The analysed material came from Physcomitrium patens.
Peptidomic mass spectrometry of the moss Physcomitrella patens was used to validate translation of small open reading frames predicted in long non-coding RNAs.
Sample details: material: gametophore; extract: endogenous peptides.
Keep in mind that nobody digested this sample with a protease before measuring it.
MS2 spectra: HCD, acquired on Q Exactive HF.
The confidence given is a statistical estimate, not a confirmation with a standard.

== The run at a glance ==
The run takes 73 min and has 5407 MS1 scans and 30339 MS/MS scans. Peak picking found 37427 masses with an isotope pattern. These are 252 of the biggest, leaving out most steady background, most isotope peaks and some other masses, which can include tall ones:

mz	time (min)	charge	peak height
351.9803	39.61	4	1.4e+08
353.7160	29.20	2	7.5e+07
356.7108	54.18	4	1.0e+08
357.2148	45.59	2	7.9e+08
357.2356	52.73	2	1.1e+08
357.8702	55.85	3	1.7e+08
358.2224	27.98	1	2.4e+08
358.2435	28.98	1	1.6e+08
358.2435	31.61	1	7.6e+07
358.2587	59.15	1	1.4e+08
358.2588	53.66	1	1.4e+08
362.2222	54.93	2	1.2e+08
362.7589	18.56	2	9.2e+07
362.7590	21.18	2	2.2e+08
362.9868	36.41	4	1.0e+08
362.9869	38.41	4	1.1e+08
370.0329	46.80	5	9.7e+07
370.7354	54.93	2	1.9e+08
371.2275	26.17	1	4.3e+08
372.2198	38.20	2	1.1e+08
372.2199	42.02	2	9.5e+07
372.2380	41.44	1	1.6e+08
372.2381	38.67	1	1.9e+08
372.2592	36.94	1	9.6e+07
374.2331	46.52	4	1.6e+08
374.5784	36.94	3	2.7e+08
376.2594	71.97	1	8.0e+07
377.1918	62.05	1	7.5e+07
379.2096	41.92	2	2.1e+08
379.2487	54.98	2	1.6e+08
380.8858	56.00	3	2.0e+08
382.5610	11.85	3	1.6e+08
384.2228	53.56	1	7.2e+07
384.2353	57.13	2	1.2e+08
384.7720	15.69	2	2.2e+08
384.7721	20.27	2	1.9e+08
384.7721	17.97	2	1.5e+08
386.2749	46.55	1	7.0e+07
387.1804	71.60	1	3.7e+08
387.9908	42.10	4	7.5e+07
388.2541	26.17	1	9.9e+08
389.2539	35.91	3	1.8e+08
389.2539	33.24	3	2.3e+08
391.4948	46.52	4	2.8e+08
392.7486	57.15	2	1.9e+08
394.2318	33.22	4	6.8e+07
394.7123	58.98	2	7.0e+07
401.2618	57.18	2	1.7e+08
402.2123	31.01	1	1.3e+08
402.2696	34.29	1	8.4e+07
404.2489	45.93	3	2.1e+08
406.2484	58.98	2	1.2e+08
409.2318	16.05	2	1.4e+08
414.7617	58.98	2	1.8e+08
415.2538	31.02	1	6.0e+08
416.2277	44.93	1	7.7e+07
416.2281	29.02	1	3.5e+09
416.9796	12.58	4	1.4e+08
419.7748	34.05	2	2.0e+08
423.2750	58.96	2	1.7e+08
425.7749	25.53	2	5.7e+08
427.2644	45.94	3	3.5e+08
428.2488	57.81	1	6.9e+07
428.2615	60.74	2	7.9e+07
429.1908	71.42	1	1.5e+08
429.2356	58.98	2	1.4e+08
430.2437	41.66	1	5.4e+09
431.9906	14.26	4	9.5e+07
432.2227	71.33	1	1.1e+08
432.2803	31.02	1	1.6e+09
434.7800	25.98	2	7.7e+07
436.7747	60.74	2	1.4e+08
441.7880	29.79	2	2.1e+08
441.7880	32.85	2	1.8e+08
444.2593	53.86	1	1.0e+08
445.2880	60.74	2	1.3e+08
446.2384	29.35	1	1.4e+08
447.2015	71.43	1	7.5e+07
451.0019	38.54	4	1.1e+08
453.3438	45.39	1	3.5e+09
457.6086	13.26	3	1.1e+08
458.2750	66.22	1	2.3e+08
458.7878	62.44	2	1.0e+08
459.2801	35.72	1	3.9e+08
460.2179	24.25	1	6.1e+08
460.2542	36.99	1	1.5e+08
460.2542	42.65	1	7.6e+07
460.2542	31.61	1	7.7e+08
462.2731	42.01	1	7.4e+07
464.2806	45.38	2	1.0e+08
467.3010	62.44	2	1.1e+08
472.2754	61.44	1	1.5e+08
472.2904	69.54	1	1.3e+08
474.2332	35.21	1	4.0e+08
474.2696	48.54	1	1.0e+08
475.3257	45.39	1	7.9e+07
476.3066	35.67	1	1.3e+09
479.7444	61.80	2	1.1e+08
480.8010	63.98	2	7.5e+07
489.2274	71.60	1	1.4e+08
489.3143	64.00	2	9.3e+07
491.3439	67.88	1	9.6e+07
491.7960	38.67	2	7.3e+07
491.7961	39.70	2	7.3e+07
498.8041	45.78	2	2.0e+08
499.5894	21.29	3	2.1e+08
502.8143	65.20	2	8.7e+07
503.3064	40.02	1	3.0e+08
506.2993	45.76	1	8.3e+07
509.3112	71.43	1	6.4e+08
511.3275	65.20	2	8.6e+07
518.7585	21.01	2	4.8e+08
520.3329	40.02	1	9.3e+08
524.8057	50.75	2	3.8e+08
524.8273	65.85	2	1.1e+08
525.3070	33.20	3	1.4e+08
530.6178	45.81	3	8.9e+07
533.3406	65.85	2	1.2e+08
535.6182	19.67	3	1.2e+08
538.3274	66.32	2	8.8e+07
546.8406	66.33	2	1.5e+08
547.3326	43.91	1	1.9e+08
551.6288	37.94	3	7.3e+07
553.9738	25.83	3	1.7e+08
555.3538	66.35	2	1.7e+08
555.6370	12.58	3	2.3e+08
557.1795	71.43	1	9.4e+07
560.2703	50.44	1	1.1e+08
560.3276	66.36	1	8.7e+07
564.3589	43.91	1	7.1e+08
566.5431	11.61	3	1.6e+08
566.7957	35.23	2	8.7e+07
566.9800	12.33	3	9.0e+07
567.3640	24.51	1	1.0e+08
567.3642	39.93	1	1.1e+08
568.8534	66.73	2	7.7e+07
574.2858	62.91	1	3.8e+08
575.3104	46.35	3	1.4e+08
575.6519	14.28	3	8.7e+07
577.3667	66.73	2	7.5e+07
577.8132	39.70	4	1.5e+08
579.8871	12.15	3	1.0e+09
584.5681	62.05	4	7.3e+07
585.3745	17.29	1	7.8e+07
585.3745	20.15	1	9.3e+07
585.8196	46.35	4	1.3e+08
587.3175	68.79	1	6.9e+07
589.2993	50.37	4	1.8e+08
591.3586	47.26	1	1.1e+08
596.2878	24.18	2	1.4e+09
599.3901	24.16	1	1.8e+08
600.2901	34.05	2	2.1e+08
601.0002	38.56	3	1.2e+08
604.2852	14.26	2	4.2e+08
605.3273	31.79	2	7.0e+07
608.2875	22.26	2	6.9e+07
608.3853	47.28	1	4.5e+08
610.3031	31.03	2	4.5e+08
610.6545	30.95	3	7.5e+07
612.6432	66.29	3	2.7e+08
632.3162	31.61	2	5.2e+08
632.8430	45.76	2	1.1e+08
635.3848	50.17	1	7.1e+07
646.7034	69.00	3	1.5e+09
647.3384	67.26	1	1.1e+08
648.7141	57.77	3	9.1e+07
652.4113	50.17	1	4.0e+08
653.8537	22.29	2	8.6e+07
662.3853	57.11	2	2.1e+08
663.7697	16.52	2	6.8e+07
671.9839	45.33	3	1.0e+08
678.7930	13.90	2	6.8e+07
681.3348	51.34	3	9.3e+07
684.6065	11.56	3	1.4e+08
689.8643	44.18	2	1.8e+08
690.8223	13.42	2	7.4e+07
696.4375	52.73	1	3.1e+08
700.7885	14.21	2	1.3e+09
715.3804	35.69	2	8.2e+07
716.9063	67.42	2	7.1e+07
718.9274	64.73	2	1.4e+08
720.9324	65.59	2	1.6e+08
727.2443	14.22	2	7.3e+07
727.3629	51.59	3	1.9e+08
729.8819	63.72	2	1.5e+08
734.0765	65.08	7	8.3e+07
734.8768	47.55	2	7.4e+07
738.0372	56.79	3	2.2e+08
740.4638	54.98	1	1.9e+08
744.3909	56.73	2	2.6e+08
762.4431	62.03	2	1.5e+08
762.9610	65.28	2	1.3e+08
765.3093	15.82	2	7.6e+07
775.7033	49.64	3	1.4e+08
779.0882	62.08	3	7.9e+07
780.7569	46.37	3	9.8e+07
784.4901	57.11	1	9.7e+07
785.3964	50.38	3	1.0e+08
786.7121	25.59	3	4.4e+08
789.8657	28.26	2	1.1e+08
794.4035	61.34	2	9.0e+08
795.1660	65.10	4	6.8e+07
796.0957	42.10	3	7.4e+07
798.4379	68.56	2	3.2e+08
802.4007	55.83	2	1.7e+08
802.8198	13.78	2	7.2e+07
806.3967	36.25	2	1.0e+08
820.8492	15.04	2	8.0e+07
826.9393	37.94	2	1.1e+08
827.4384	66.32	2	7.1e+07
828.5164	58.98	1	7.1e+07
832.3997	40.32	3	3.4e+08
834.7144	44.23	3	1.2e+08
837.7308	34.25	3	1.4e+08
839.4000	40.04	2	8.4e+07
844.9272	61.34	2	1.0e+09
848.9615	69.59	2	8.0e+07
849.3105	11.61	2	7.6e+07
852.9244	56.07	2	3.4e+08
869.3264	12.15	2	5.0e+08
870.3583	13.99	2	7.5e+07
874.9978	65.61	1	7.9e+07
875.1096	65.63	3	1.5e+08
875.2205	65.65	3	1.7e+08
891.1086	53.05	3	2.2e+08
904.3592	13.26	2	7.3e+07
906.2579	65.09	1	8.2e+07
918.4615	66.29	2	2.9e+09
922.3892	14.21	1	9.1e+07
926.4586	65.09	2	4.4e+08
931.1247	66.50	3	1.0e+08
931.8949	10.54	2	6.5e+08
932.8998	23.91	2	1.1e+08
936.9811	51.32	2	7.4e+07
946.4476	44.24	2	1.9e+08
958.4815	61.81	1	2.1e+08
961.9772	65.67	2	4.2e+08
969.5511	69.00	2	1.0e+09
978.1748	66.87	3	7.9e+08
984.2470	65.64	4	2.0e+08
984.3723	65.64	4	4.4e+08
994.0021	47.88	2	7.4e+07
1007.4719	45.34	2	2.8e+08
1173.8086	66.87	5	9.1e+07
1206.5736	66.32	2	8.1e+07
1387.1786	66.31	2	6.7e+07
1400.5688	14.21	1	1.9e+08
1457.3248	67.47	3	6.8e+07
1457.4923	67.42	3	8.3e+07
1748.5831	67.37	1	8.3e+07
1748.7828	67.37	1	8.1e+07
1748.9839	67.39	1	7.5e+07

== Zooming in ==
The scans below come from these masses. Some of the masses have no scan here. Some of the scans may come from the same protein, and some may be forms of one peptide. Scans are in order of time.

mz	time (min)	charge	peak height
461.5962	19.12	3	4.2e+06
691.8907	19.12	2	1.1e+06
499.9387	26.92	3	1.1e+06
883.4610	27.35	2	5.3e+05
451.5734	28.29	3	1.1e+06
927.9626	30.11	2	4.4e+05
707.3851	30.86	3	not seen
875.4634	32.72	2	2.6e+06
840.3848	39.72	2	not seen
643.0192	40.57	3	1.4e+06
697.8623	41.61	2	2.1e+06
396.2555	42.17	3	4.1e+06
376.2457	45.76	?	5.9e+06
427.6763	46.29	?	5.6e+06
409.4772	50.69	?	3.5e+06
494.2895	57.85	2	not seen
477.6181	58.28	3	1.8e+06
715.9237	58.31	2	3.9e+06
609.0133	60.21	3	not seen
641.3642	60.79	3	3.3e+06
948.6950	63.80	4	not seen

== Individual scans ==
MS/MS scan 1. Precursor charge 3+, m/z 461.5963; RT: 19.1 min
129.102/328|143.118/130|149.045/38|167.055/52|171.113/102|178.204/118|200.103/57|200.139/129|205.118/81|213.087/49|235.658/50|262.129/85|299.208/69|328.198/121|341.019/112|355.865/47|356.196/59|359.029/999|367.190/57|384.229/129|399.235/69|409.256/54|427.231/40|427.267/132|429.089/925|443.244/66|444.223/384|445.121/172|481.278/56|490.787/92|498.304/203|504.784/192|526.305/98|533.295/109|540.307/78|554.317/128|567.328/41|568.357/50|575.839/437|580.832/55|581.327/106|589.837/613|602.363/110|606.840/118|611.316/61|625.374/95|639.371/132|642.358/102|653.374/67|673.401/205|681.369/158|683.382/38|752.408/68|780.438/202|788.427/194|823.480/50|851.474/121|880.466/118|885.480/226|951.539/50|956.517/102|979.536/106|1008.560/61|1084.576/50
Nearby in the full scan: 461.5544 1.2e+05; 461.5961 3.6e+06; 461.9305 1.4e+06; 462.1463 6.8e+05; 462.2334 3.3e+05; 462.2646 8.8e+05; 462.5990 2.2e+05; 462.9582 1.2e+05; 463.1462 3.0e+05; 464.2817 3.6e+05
Peak labels:
- 205.118: y2
- 602.363: y6
- 673.401: y7
- 788.427: y8
- 885.480: y9
- 443.244: y9(2+)
- 956.517: y10
- 1084.576: y11
- 606.840: y12(2+)
- 642.358: y13(2+)
- 171.113: b2
- 299.208: b3
- 427.267: b4
- 498.304: b5
- 1008.560: b10
- 504.784: b10(2+)
- 533.295: b11(2+)
- 589.837: b12(2+)
- 639.371: b13(2+)
- 328.198: y7-18(2+)
- 409.256: b4-18
- 481.278: b5-17
- 580.832: b12-18(2+)
- 581.327: b12-17(2+)
- 143.118: a2
- 399.235: int. AKQA
Hits:
- VAKQAPDAARGLVS, near certain

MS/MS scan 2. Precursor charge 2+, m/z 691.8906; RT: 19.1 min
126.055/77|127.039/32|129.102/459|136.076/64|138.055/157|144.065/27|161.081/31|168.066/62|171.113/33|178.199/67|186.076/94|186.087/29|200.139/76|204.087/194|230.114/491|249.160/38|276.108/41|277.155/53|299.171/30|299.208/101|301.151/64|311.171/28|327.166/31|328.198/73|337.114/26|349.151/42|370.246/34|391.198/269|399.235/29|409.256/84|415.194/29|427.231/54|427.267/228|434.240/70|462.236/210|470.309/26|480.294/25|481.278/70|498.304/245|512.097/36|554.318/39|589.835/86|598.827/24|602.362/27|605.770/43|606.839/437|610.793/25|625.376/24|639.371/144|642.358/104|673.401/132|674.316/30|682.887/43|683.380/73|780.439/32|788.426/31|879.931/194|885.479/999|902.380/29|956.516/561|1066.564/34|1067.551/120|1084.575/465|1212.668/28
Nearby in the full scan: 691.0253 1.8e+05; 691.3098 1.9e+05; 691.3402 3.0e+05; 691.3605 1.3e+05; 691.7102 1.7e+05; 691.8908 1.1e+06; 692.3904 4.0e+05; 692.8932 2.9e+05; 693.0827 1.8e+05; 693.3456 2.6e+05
Same neutral mass as scan 1, in a different charge state and at about the same time. Recurring here: that scan's y6, y7, y8, y9, y10, y11, y12(2+) and y13(2+).
Peak labels:
- 602.362: y6
- 673.401: y7
- 788.426: y8
- 885.479: y9
- 956.516: y10
- 1084.575: y11
- 1212.668: y12
- 606.839: y12(2+)
- 642.358: y13(2+)
- 171.113: b2
- 299.208: b3
- 427.267: b4
- 498.304: b5
- 589.835: b12(2+)
- 639.371: b13(2+)
- 328.198: y7-18(2+)
- 434.240: y9-18(2+)
- 1066.564: y11-18
- 1067.551: y11-17
- 409.256: b4-18
- 480.294: b5-18
- 481.278: b5-17
- 470.309: a5
- 682.887: precursor-18(2+)
- 683.380: precursor-17(2+)
- 200.139: int. AK
- 399.235: int. AKQA
Hits:
- VAKQAPDAARGLVS, near certain

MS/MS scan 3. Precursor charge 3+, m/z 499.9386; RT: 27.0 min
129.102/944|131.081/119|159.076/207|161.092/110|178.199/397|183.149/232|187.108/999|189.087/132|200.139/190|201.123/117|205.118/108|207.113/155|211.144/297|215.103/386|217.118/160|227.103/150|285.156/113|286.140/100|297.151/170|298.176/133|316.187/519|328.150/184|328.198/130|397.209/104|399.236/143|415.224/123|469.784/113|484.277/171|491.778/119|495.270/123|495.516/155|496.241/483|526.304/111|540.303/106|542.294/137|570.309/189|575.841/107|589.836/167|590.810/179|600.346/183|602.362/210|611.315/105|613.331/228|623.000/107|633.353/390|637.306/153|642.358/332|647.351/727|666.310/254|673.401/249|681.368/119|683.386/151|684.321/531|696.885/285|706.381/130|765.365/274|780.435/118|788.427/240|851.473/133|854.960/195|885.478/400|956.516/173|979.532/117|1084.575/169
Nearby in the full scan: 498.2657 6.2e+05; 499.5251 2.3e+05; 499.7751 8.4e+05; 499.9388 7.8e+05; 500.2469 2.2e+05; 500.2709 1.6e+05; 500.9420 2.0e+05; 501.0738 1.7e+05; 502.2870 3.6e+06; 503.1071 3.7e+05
Against scan 1, the neutral mass is about 115.03 Da heavier. The peaks in common include scan 1's y2, y6, y7, y8, y9, y10, y11 and y13(2+). Shifted by that mass, divided by the ion's charge: scan 1's b2 to 286.140 (b3 here), b4 to 542.294 (b5 here), b5 to 613.331 (b6 here), b11(2+) to 590.810 (b12(2+) here), b12(2+) to 647.351 (b13(2+) here).
Peak labels:
- 205.118: y2
- 602.362: y6
- 673.401: y7
- 788.427: y8
- 885.478: y9
- 956.516: y10
- 1084.575: y11
- 642.358: y13(2+)
- 215.103: b2
- 286.140: b3
- 542.294: b5
- 613.331: b6
- 590.810: b12(2+)
- 647.351: b13(2+)
- 696.885: b14(2+)
- 328.198: y7-18(2+)
- 633.353: y13-18(2+)
- 397.209: b4-17
- 187.108: a2
- 399.236: int. AKQA
Hits:
- DVAKQAPDAARGLVS, near certain

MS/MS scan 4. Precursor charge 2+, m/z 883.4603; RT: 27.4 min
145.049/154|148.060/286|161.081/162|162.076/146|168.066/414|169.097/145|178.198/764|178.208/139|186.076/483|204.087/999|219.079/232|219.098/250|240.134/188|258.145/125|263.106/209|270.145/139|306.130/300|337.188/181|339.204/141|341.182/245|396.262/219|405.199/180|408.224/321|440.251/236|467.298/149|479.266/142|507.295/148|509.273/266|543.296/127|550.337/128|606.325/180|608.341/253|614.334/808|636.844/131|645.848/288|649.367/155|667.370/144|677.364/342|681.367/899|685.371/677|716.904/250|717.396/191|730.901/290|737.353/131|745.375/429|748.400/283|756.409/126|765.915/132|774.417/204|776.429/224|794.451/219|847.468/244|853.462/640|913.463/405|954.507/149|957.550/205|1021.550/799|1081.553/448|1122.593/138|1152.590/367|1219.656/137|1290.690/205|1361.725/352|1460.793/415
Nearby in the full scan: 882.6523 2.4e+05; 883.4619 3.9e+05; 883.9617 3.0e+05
Peak labels:
- 148.060: y1
- 219.098: y2
- 306.130: y3
- 405.199: y4
- 745.375: y8
- 913.463: y10
- 1081.553: y12
- 1152.590: y13
- 219.079: b2
- 614.334: b6
- 685.371: b7
- 853.462: b9
- 1021.550: b11
- 1219.656: b13
- 1290.690: b14
- 645.848: b14(2+)
- 1361.725: b15
- 681.367: b15(2+)
- 1460.793: b16
- 730.901: b16(2+)
- 774.417: b17(2+)
- 550.337: b6-64
- 957.550: b11-64
- 636.844: b14-18(2+)
- 169.097: int. PA
- 240.134: int. APA
- 258.145: int. AVS
- 270.145: int. APT
- 337.188: int. APAP
- 339.204: int. PAVA
- 341.182: int. APTA
- 396.262: int. KPAV
- 440.251: int. PTAAV
- 507.295: int. PAVAPA
- 509.273: int. PAPTAA
Hits:
- AM[Oxidation]KPAVAPAPAPTAAVSAE, near certain

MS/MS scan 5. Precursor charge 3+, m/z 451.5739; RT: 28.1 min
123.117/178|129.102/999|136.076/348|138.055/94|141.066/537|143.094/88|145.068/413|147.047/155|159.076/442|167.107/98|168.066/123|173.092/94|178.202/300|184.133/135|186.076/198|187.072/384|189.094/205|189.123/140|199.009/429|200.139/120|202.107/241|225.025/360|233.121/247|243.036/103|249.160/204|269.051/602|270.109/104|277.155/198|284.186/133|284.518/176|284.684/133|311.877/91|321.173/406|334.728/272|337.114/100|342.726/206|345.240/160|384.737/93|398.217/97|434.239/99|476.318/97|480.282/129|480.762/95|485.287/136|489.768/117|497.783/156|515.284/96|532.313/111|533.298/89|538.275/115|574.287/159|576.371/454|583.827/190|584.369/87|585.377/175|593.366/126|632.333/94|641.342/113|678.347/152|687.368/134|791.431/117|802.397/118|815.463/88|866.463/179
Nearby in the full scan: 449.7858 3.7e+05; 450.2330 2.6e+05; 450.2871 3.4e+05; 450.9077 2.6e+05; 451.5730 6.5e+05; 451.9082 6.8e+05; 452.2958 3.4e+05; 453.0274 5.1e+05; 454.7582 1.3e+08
Peak labels:
- 189.123: y2
- 480.282: y4
- 593.366: y5
- 866.463: y8
- 497.783: y9(2+)
- 533.298: y10(2+)
- 583.827: y11(2+)
- 641.342: y12(2+)
- 187.072: b2
- 574.287: b6
- 632.333: y12-18(2+)
- 270.109: b3-18
- 159.076: a2
- 136.076: Y immonium
Hits:
- ADTAKSADLKYLG, near certain

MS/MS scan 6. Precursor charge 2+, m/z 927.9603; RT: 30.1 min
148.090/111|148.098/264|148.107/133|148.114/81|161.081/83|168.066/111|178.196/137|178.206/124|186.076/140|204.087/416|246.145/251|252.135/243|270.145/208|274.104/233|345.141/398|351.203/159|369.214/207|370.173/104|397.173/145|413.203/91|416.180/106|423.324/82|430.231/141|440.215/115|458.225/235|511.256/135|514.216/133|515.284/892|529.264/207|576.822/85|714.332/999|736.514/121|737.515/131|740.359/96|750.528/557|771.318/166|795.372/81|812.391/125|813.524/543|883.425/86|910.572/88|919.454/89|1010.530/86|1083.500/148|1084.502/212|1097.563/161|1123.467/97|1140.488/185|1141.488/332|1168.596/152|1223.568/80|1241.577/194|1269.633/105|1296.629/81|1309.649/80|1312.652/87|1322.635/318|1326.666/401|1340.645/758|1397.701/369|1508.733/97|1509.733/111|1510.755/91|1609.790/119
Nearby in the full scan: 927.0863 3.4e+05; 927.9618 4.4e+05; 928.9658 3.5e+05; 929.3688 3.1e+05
Peak labels:
- 246.145: y2
- 515.284: y5
- 1010.530: y10
- 1097.563: y11
- 1168.596: y12
- 1269.633: y13
- 1326.666: y14
- 1397.701: y15
- 274.104: b3
- 345.141: b4
- 458.225: b5
- 529.264: b6
- 1241.577: b14
- 1340.645: b15
- 1508.733: b17
- 1609.790: b18
- 1309.649: y14-17
- 440.215: b5-18
- 511.256: b6-18
- 740.359: b9-18
- 1223.568: b14-18
- 1322.635: b15-18
- 430.231: a5
- 1312.652: a15
- 919.454: precursor-17(2+)
- 252.135: int. PAT-18
- 270.145: int. PAT
- 369.214: int. TVPA
- 1509.733: b17 M+1
Hits:
- ASDALAGTASGTHTVPATVQ, near certain

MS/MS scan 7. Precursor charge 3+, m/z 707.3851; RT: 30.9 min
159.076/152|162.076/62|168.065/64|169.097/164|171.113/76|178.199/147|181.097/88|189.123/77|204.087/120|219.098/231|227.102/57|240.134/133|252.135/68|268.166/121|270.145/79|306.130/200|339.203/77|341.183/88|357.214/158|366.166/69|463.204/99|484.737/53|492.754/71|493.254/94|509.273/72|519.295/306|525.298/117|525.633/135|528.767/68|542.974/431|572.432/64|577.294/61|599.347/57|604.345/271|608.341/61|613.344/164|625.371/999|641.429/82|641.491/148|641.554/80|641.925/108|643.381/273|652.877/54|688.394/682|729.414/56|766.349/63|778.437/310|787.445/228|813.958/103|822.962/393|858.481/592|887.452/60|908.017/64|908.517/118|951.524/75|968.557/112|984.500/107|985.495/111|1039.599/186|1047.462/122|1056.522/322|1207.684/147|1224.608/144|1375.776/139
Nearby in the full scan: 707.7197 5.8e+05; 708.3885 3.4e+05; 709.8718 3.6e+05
Compared with scan 4, the neutral mass is about 354.23 Da heavier. Shared peaks include that scan's y2 and y3. Shifted by that mass, divided by the ion's charge: scan 4's b6 to 968.557 (b9 here), b7 to 1039.599 (b10 here), b9 to 1207.684 (b12 here), b11 to 1375.776 (b14 here), b14(2+) to 822.962 (b17(2+) here).
Peak labels:
- 219.098: y2
- 306.130: y3
- 984.500: y11
- 968.557: b9
- 1039.599: b10
- 1207.684: b12
- 604.345: b12(2+)
- 652.877: b13(2+)
- 1375.776: b14
- 688.394: b14(2+)
- 787.445: b16(2+)
- 822.962: b17(2+)
- 858.481: b18(2+)
- 908.017: b19(2+)
- 951.524: b20(2+)
- 778.437: b16-18(2+)
- 813.958: b17-18(2+)
- 240.134: int. APA
- 252.135: int. APT-18
- 268.166: int. PAV
- 270.145: int. APT
- 339.203: int. PAVA
- 341.183: int. APTA
- 509.273: int. PAPTAA
- 908.517: b19(2+) M+1
- 985.495: y11 M+1
Hits:
- LEKAMKPAVAPAPAPTAAVSAE, near certain

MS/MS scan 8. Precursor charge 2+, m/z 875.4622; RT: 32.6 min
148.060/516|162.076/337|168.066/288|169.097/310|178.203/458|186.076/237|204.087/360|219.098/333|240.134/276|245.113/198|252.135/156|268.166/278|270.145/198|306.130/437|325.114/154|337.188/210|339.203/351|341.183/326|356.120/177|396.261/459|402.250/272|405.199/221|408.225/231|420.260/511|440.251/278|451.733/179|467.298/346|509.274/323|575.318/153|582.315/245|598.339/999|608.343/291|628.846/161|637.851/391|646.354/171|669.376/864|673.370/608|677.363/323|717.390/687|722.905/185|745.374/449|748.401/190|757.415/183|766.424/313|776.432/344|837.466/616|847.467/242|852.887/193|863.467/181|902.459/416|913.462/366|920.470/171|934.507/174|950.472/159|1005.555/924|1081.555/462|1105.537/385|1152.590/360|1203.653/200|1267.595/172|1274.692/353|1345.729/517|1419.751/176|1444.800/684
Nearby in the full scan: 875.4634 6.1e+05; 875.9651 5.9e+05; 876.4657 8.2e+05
Against scan 4, this peptide measures about 16.00 Da lighter. The peaks in common include that scan's y1, y2, y3, y4, y8, y10, y12 and y13. Shifted by that mass: that scan's b6 to 598.339, b7 to 669.376, b9 to 837.466, b11 to 1005.555, b13 to 1203.653.
Peak labels:
- 148.060: y1
- 219.098: y2
- 306.130: y3
- 405.199: y4
- 745.374: y8
- 913.462: y10
- 1081.555: y12
- 1152.590: y13
- 1419.751: y16
- 598.339: b6
- 669.376: b7
- 766.424: b8
- 837.466: b9
- 1005.555: b11
- 1203.653: b13
- 1274.692: b14
- 637.851: b14(2+)
- 1345.729: b15
- 673.370: b15(2+)
- 1444.800: b16
- 722.905: b16(2+)
- 628.846: b14-18(2+)
- 757.415: b17-18(2+)
- 169.097: int. PA
- 240.134: int. APA
- 252.135: int. APT-18
- 268.166: int. PAV
- 270.145: int. APT
- 337.188: int. APAP
- 339.203: int. PAVA
- 341.183: int. APTA
- 396.261: int. KPAV
- 440.251: int. PTAAV
- 509.274: int. PAPTAA
Hits:
- AMKPAVAPAPAPTAAVSAE, near certain

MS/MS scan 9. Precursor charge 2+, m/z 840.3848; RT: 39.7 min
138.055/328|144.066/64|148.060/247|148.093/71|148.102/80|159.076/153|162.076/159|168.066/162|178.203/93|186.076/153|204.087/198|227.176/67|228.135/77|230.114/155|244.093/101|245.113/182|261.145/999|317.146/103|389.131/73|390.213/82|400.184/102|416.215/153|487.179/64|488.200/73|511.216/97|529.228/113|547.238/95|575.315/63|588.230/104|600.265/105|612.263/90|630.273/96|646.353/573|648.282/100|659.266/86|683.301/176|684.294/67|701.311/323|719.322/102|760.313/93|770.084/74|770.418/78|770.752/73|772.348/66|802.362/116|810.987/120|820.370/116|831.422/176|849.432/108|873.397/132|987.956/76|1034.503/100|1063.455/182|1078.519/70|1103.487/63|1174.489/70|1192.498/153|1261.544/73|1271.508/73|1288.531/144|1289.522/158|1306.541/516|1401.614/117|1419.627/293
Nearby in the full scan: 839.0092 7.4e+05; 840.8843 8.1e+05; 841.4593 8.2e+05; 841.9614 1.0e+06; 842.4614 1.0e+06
Peak labels:
- 148.060: y1
- 261.145: y2
- 159.076: b2
- 230.114: b3
- 317.146: b4
- 547.238: b6
- 648.282: b7
- 719.322: b8
- 820.370: b9
- 1063.455: b11
- 1192.498: b12
- 1306.541: b13
- 1419.627: b14
- 400.184: b5-18
- 529.228: b6-18
- 630.273: b7-18
- 701.311: b8-18
- 802.362: b9-18
- 1174.489: b12-18
- 1288.531: b13-18
- 1289.522: b13-17
- 1401.614: b14-18
- 227.176: int. IL
- 228.135: int. NI
- 244.093: int. NE
- 487.179: int. NEEN
Hits:
- SAASTETATNEENILE, near certain

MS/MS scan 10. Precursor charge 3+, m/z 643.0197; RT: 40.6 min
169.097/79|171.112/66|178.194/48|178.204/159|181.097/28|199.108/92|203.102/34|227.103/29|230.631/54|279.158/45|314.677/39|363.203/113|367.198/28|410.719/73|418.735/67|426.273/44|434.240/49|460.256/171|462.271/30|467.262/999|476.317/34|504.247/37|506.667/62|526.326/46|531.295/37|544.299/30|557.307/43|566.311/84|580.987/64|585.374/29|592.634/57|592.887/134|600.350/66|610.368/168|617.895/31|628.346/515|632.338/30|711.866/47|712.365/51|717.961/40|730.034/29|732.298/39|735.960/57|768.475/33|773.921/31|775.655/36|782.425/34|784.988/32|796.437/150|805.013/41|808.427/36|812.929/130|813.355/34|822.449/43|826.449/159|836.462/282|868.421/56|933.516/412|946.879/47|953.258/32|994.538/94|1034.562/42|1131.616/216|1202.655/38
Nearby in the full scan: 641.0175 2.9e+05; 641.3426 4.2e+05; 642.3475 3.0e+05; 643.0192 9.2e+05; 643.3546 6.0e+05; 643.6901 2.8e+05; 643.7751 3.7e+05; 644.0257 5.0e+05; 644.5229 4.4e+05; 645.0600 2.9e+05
Peak labels:
- 610.368: y5
- 836.462: y7
- 418.735: y7(2+)
- 933.516: y8
- 467.262: y8(2+)
- 1034.562: y9
- 1131.616: y10
- 566.311: y10(2+)
- 1202.655: y11
- 169.097: b2
- 363.203: b4
- 460.256: b5
- 557.307: b6
- 628.346: b7
- 796.437: b9
- 994.538: b11
- 773.921: y15-18(2+)
- 822.449: y16-18(2+)
- 600.350: a7
- 171.112: int. PT-28
- 181.097: int. PT-18
- 199.108: int. PT
- 227.103: int. PE
- 367.198: int. PAPT
- 434.240: int. PPAPA
- 531.295: int. PPPAPA
Hits:
- PAPPPPAPAPTPPEPQPRI, near certain

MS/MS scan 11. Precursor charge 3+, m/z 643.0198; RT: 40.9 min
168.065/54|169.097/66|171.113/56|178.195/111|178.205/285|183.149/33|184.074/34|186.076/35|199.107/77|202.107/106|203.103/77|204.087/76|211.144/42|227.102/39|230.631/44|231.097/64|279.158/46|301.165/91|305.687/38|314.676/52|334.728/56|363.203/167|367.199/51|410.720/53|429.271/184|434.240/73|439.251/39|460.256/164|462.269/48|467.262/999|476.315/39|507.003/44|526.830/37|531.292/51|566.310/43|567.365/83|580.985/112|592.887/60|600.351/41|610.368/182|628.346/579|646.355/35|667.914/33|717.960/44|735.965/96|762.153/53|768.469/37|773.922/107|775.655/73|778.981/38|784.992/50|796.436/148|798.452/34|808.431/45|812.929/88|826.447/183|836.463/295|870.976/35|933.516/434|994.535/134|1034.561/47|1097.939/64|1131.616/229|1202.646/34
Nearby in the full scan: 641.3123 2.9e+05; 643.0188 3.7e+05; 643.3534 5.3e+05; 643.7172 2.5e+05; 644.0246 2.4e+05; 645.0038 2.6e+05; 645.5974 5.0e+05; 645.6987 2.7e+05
The same precursor as scan 10 and at about the same time. Recurring here: scan 10's y5, y7, y8, y8(2+), y9, y10, y10(2+) and y11.
Peak labels:
- 610.368: y5
- 305.687: y5(2+)
- 836.463: y7
- 933.516: y8
- 467.262: y8(2+)
- 1034.561: y9
- 1131.616: y10
- 566.310: y10(2+)
- 1202.646: y11
- 169.097: b2
- 363.203: b4
- 460.256: b5
- 628.346: b7
- 796.436: b9
- 994.535: b11
- 773.922: y15-18(2+)
- 870.976: y17-18(2+)
- 600.351: a7
- 171.113: int. PT-28
- 199.107: int. PT
- 227.102: int. PE
- 367.199: int. PAPT
- 434.240: int. PPAPA
- 531.292: int. PPPAPA
Hits:
- PAPPPPAPAPTPPEPQPRI, near certain

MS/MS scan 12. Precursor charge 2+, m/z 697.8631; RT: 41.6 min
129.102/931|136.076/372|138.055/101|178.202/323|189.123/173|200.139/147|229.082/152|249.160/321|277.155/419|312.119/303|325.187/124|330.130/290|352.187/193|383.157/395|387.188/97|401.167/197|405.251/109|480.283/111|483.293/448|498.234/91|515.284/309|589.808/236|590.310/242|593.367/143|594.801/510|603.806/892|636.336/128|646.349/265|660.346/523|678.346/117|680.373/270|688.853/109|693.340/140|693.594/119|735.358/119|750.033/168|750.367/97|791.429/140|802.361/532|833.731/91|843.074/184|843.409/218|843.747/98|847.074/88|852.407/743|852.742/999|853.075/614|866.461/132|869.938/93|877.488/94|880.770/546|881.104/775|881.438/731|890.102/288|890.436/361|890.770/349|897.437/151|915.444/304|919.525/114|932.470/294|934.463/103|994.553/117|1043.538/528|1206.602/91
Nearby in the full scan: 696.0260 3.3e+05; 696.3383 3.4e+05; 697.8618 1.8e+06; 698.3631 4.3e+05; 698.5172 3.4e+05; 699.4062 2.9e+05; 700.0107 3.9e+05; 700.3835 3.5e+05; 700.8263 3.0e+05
Compared with scan 5, the neutral mass is about 42.01 Da heavier. The peaks in common include scan 5's y2, y4, y5 and y8. Moved by the same mass: that scan's b2 to 229.082.
Peak labels:
- 189.123: y2
- 352.187: y3
- 480.283: y4
- 593.367: y5
- 866.461: y8
- 994.553: y9
- 229.082: b2
- 330.130: b3
- 401.167: b4
- 802.361: b8
- 915.444: b9
- 1043.538: b10
- 1206.602: b11
- 603.806: b11(2+)
- 660.346: b12(2+)
- 312.119: b3-18
- 383.157: b4-18
- 897.437: b9-18
- 594.801: b11-18(2+)
- 688.853: precursor-18(2+)
- 387.188: int. SADL
- 405.251: int. LKY
- 136.076: Y immonium
Hits:
- [Acetyl]-ADTAKSADLKYLG, near certain

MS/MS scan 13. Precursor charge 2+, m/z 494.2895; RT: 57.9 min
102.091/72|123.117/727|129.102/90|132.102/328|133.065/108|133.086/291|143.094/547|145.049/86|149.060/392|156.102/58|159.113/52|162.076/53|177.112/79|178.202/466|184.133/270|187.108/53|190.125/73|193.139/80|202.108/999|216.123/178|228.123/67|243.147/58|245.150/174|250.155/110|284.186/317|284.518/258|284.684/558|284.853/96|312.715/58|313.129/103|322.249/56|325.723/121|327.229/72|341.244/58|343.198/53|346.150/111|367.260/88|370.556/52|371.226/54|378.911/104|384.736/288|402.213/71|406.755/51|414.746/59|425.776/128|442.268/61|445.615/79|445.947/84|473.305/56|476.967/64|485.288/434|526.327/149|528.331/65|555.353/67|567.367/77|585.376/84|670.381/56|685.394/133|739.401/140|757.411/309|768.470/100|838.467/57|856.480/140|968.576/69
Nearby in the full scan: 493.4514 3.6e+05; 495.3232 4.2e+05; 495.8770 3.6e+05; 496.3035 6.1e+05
Peak labels:
- 132.102: y1
- 343.198: b3
- 442.268: b4
- 555.353: b5
- 670.381: b6
- 757.411: b7
- 856.480: b8
- 739.401: b7-18
- 838.467: b8-18
- 485.288: precursor-18(2+)
Hits:
- VKDVLDSVL, very likely

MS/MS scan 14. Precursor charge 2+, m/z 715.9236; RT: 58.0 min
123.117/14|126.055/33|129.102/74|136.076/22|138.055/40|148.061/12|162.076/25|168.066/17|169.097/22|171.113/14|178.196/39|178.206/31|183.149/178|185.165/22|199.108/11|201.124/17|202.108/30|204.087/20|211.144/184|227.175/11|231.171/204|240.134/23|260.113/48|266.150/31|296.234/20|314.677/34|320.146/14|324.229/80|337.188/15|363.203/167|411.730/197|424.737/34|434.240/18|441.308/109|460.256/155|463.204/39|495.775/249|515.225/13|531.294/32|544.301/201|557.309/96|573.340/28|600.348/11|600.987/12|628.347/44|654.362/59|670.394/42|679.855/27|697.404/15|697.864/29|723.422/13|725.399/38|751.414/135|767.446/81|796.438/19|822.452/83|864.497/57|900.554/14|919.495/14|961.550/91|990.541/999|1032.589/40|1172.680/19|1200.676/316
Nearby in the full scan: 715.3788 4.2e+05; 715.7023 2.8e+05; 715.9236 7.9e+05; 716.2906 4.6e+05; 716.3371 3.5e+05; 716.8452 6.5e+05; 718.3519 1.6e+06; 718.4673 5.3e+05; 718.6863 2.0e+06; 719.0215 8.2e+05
Peak labels:
- 231.171: y2
- 441.308: y4
- 900.554: y9
- 169.097: b2
- 240.134: b3
- 337.188: b4
- 434.240: b5
- 531.294: b6
- 628.347: b7
- 725.399: b8
- 822.452: b9
- 990.541: b11
- 1200.676: b13
- 600.348: a7
- 697.404: a8
- 1172.680: a13
- 183.149: int. PI-28
- 211.144: int. PI
- 227.175: int. II
- 266.150: int. PAP
- 324.229: int. PII
- 363.203: int. PAPP
- 460.256: int. PAPPP
- 557.309: int. PAPPPP
- 573.340: int. PPPAPI
Hits:
- APAPPPPPPPAPIIV, very likely
- PAAPPPPPPPAPIIV, long shot
Two adjacent residues could be the other way round.

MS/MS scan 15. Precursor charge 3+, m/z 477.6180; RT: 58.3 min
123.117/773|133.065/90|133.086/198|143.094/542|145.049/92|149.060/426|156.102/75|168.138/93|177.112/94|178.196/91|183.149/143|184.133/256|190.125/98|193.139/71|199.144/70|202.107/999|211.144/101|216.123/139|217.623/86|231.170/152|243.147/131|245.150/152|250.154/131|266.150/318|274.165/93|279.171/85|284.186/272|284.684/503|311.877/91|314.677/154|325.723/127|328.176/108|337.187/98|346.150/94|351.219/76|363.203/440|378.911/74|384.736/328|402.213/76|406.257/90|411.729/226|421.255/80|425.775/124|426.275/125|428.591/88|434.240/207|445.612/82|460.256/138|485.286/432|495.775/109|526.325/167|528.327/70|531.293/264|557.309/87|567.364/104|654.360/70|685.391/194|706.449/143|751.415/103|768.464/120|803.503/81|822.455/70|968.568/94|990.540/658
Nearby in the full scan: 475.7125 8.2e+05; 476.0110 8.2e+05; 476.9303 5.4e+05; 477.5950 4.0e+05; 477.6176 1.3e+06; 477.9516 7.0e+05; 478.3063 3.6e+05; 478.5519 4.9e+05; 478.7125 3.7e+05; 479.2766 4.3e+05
Same neutral mass as scan 14, at another charge and at about the same time. The peaks in common include that scan's b4, b5, b6, b9, b11 and y2.
Peak labels:
- 231.170: y2
- 706.449: y7
- 803.503: y8
- 337.187: b4
- 434.240: b5
- 531.293: b6
- 822.455: b9
- 990.540: b11
Hits:
- APAPPPPPPPAPIIV, very likely

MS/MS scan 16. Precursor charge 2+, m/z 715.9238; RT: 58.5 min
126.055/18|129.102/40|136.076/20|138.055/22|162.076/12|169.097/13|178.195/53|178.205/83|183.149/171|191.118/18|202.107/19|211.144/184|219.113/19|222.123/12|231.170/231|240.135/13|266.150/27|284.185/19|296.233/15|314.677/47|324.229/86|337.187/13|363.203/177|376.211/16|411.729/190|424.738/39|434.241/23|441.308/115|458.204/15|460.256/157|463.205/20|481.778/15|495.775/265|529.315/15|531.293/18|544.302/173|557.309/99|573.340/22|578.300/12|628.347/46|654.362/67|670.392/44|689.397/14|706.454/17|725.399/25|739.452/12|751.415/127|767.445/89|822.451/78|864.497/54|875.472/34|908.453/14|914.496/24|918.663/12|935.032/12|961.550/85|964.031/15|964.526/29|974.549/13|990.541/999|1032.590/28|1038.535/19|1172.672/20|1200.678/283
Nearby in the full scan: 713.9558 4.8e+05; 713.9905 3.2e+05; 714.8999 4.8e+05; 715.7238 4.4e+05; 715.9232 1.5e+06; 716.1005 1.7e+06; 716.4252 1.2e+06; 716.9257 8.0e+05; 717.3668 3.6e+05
Same precursor as scan 14 and at about the same time. Shared peaks include that scan's b6, b7, b8, b9, b11, b13, y2 and y4.
Peak labels:
- 231.170: y2
- 441.308: y4
- 706.454: y7
- 169.097: b2
- 240.135: b3
- 337.187: b4
- 434.241: b5
- 531.293: b6
- 628.347: b7
- 725.399: b8
- 822.451: b9
- 990.541: b11
- 1200.678: b13
- 222.123: b3-18
- 183.149: int. PI-28
- 211.144: int. PI
- 266.150: int. PAP
- 324.229: int. PII
- 363.203: int. PAPP
- 460.256: int. PAPPP
- 557.309: int. PAPPPP
- 573.340: int. PPPAPI
Hits:
- APAPPPPPPPAPIIV, very likely

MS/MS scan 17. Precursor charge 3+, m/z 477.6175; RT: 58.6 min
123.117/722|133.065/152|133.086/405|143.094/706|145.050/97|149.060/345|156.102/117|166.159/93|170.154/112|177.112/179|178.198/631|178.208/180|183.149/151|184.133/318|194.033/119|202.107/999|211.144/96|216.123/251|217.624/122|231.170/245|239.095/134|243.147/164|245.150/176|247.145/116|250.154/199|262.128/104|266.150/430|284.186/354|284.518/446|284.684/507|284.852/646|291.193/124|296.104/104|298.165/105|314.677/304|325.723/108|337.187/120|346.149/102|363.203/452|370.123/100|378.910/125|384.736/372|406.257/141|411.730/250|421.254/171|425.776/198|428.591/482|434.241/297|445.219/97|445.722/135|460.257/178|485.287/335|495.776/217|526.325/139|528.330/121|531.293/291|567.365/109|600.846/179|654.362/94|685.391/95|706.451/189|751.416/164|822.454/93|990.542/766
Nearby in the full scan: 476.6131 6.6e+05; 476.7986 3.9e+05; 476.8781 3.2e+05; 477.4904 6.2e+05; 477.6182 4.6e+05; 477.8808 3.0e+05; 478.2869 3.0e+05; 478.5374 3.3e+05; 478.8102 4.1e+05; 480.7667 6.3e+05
Same precursor as scan 15 and at about the same time. The peaks in common include scan 15's b4, b5, b6, b9, b11, y2 and y7.
Peak labels:
- 231.170: y2
- 706.451: y7
- 337.187: b4
- 434.241: b5
- 531.293: b6
- 822.454: b9
- 990.542: b11
Hits:
- APAPPPPPPPAPIIV, very likely

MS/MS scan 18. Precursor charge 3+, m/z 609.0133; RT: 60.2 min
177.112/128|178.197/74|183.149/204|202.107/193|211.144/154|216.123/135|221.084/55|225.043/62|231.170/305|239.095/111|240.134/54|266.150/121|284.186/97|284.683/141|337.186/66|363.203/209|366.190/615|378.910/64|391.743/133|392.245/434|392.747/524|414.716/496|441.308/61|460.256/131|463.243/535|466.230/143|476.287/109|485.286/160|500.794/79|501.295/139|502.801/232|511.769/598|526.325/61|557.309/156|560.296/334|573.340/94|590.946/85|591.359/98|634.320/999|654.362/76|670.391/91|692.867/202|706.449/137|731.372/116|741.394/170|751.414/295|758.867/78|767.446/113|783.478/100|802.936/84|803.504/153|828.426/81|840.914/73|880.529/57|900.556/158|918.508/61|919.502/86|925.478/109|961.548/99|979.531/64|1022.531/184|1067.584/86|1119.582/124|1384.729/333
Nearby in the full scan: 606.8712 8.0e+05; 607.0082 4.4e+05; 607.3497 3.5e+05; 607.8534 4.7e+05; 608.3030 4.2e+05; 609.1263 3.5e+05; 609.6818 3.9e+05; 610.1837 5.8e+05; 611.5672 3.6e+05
Compared with scan 16, this peptide measures about 394.19 Da heavier. Shared peaks include that scan's y2, y4 and y7. Moved by the same mass: that scan's b3 to 634.320 (b7 here), b4 to 731.372 (b8 here), b5 to 828.426 (b9 here), b6 to 925.478 (b10 here), b7 to 1022.531 (b11 here).
Peak labels:
- 231.170: y2
- 441.308: y4
- 706.449: y7
- 803.504: y8
- 900.556: y9
- 466.230: b5
- 634.320: b7
- 731.372: b8
- 828.426: b9
- 925.478: b10
- 1022.531: b11
- 1119.582: b12
- 1384.729: b15
- 240.134: int. APA
- 266.150: int. PAP
- 337.186: int. PAPA
- 363.203: int. PAPP
- 460.256: int. PAPPP
- 476.287: int. PPAPI
- 557.309: int. PAPPPP
- 573.340: int. PPPAPI
Hits:
- APEPAPAPPPPPPPAPIIV, near certain

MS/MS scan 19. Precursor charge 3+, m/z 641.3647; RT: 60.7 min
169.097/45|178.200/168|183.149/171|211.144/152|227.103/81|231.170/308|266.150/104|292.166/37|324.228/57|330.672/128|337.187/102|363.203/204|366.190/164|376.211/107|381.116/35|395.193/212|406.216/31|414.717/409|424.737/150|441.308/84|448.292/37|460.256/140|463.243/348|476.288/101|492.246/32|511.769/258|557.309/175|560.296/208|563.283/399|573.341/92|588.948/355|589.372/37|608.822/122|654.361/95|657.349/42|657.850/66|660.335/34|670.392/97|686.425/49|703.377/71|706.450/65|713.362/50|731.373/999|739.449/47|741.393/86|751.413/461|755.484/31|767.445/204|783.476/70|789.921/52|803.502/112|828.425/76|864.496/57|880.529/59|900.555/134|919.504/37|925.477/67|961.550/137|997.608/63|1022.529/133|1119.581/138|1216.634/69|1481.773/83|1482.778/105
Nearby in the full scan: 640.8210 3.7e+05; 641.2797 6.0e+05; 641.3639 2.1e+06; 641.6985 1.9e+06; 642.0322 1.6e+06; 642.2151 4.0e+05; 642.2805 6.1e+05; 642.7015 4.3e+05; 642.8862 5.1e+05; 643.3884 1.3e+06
Compared with scan 18, this peptide measures about 97.05 Da heavier. Shared peaks include scan 18's y2, y4, y7, y8 and y9. Moved by the same mass: scan 18's b5 to 563.283 (b6 here), b7 to 731.373 (b8 here), b8 to 828.425 (b9 here), b9 to 925.477 (b10 here), b10 to 1022.529 (b11 here).
Peak labels:
- 231.170: y2
- 441.308: y4
- 706.450: y7
- 803.502: y8
- 900.555: y9
- 997.608: y10
- 169.097: b2
- 266.150: b3
- 395.193: b4
- 492.246: b5
- 563.283: b6
- 660.335: b7
- 731.373: b8
- 828.425: b9
- 925.477: b10
- 1022.529: b11
- 1119.581: b12
- 1216.634: b13
- 1481.773: b16
- 713.362: b8-18
- 703.377: a8
- 961.550: precursor(2+)
- 292.166: int. PPP
- 324.228: int. PII
- 337.187: int. PAPA
- 363.203: int. PAPP
- 460.256: int. PAPPP
- 476.288: int. PPAPI
- 557.309: int. PAPPPP
- 573.341: int. PPPAPI
- 589.372: int. PPAPII
- 1482.778: b16 M+1
Hits:
- PAPEPAPAPPPPPPPAPIIV, near certain

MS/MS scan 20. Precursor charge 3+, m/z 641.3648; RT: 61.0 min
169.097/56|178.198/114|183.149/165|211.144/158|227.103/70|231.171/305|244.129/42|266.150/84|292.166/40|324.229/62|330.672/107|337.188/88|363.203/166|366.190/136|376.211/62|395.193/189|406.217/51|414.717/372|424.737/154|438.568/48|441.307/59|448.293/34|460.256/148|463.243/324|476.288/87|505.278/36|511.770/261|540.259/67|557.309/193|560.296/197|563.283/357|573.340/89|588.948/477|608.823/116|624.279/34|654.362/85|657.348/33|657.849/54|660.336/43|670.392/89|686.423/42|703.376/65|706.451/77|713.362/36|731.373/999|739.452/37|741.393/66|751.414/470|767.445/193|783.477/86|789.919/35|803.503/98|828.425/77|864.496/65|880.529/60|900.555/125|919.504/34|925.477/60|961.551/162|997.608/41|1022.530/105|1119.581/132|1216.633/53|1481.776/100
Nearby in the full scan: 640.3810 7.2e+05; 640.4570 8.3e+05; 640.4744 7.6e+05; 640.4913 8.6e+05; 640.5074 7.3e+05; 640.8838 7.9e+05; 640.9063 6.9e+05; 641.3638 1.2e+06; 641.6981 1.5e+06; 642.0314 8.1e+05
Same precursor as scan 19 and at about the same time. Shared peaks include scan 19's b13, b16, y2, y4, y7, y8, y9 and y10.
Peak labels:
- 231.171: y2
- 441.307: y4
- 706.451: y7
- 803.503: y8
- 900.555: y9
- 997.608: y10
- 169.097: b2
- 266.150: b3
- 395.193: b4
- 563.283: b6
- 660.336: b7
- 731.373: b8
- 828.425: b9
- 925.477: b10
- 1022.530: b11
- 1119.581: b12
- 1216.633: b13
- 1481.776: b16
- 713.362: b8-18
- 703.376: a8
- 292.166: int. PPP
- 324.229: int. PII
- 337.188: int. PAPA
- 363.203: int. PAPP
- 460.256: int. PAPPP
- 476.288: int. PPAPI
- 557.309: int. PAPPPP
- 573.340: int. PPPAPI
Hits:
- PAPEPAPAPPPPPPPAPIIV, near certain

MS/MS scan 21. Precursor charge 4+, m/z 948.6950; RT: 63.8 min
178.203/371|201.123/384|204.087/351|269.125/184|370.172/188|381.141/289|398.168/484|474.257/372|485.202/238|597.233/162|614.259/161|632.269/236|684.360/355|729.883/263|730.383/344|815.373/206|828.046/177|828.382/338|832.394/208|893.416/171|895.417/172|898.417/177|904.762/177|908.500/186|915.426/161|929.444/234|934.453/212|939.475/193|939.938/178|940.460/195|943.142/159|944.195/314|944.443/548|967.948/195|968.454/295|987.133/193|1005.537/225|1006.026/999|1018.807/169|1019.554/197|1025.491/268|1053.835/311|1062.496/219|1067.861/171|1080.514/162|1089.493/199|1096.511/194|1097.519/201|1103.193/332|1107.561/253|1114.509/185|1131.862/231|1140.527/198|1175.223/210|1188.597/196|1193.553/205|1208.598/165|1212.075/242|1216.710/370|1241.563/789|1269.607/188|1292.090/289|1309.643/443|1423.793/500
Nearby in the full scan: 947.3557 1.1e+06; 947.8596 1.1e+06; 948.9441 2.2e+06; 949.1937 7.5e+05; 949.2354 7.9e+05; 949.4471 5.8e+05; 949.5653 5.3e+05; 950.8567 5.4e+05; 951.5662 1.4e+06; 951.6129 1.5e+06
Peak labels: none
Hits: unknown

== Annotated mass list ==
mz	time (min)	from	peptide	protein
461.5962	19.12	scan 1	VAKQAPDAARGLVS	Small rubber particle protein (A9TKW3)
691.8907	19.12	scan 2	VAKQAPDAARGLVS	Small rubber particle protein (A9TKW3)
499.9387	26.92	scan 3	DVAKQAPDAARGLVS	Small rubber particle protein (A9TKW3)
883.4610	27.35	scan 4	AM[Oxidation]KPAVAPAPAPTAAVSAE	Small rubber particle protein (A9TKW3)
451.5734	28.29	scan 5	ADTAKSADLKYLG	Small rubber particle protein (A9TKW3)
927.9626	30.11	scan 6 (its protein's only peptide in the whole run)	ASDALAGTASGTHTVPATVQ	Cytochrome b-c1 complex subunit Rieske, mitochondrial (A0A2K1IIJ4) (rests on one peptide)
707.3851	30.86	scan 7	LEKAMKPAVAPAPAPTAAVSAE	Small rubber particle protein (A9TKW3)
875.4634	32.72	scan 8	AMKPAVAPAPAPTAAVSAE	Small rubber particle protein (A9TKW3)
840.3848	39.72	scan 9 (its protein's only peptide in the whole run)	SAASTETATNEENILE	Lactoylglutathione lyase (A0A2K1KI99) (rests on one peptide)
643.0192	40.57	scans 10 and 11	PAPPPPAPAPTPPEPQPRI	HMA domain-containing protein (A0A2K1IEU8)
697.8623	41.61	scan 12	[Acetyl]-ADTAKSADLKYLG	Small rubber particle protein (A9TKW3)
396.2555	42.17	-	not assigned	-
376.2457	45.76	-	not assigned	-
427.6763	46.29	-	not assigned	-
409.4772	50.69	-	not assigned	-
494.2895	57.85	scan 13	VKDVLDSVL	DCD of Homo sapiens, a contaminant
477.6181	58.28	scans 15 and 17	APAPPPPPPPAPIIV	HMA domain-containing protein (A0A2K1IEU8)
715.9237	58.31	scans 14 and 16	APAPPPPPPPAPIIV	HMA domain-containing protein (A0A2K1IEU8)
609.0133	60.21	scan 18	APEPAPAPPPPPPPAPIIV	HMA domain-containing protein (A0A2K1IEU8)
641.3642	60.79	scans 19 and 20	PAPEPAPAPPPPPPPAPIIV	HMA domain-containing protein (A0A2K1IEU8)
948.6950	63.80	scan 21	not assigned	-

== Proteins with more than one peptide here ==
- Scans 1, 2, 3, 4, 5, 7, 8 and 12: 5 peptides of Small rubber particle protein (LOC112295985, A9TKW3). These scans cover residues 2-14, 102-116 and 199-220 of its 220 residues.
- Scans 10, 11, 14, 15, 16, 17, 18, 19 and 20: 4 peptides of HMA domain-containing protein (LOC112277339, A0A2K1IEU8). These scans cover residues 109-128 and 202-220 of its 296 residues.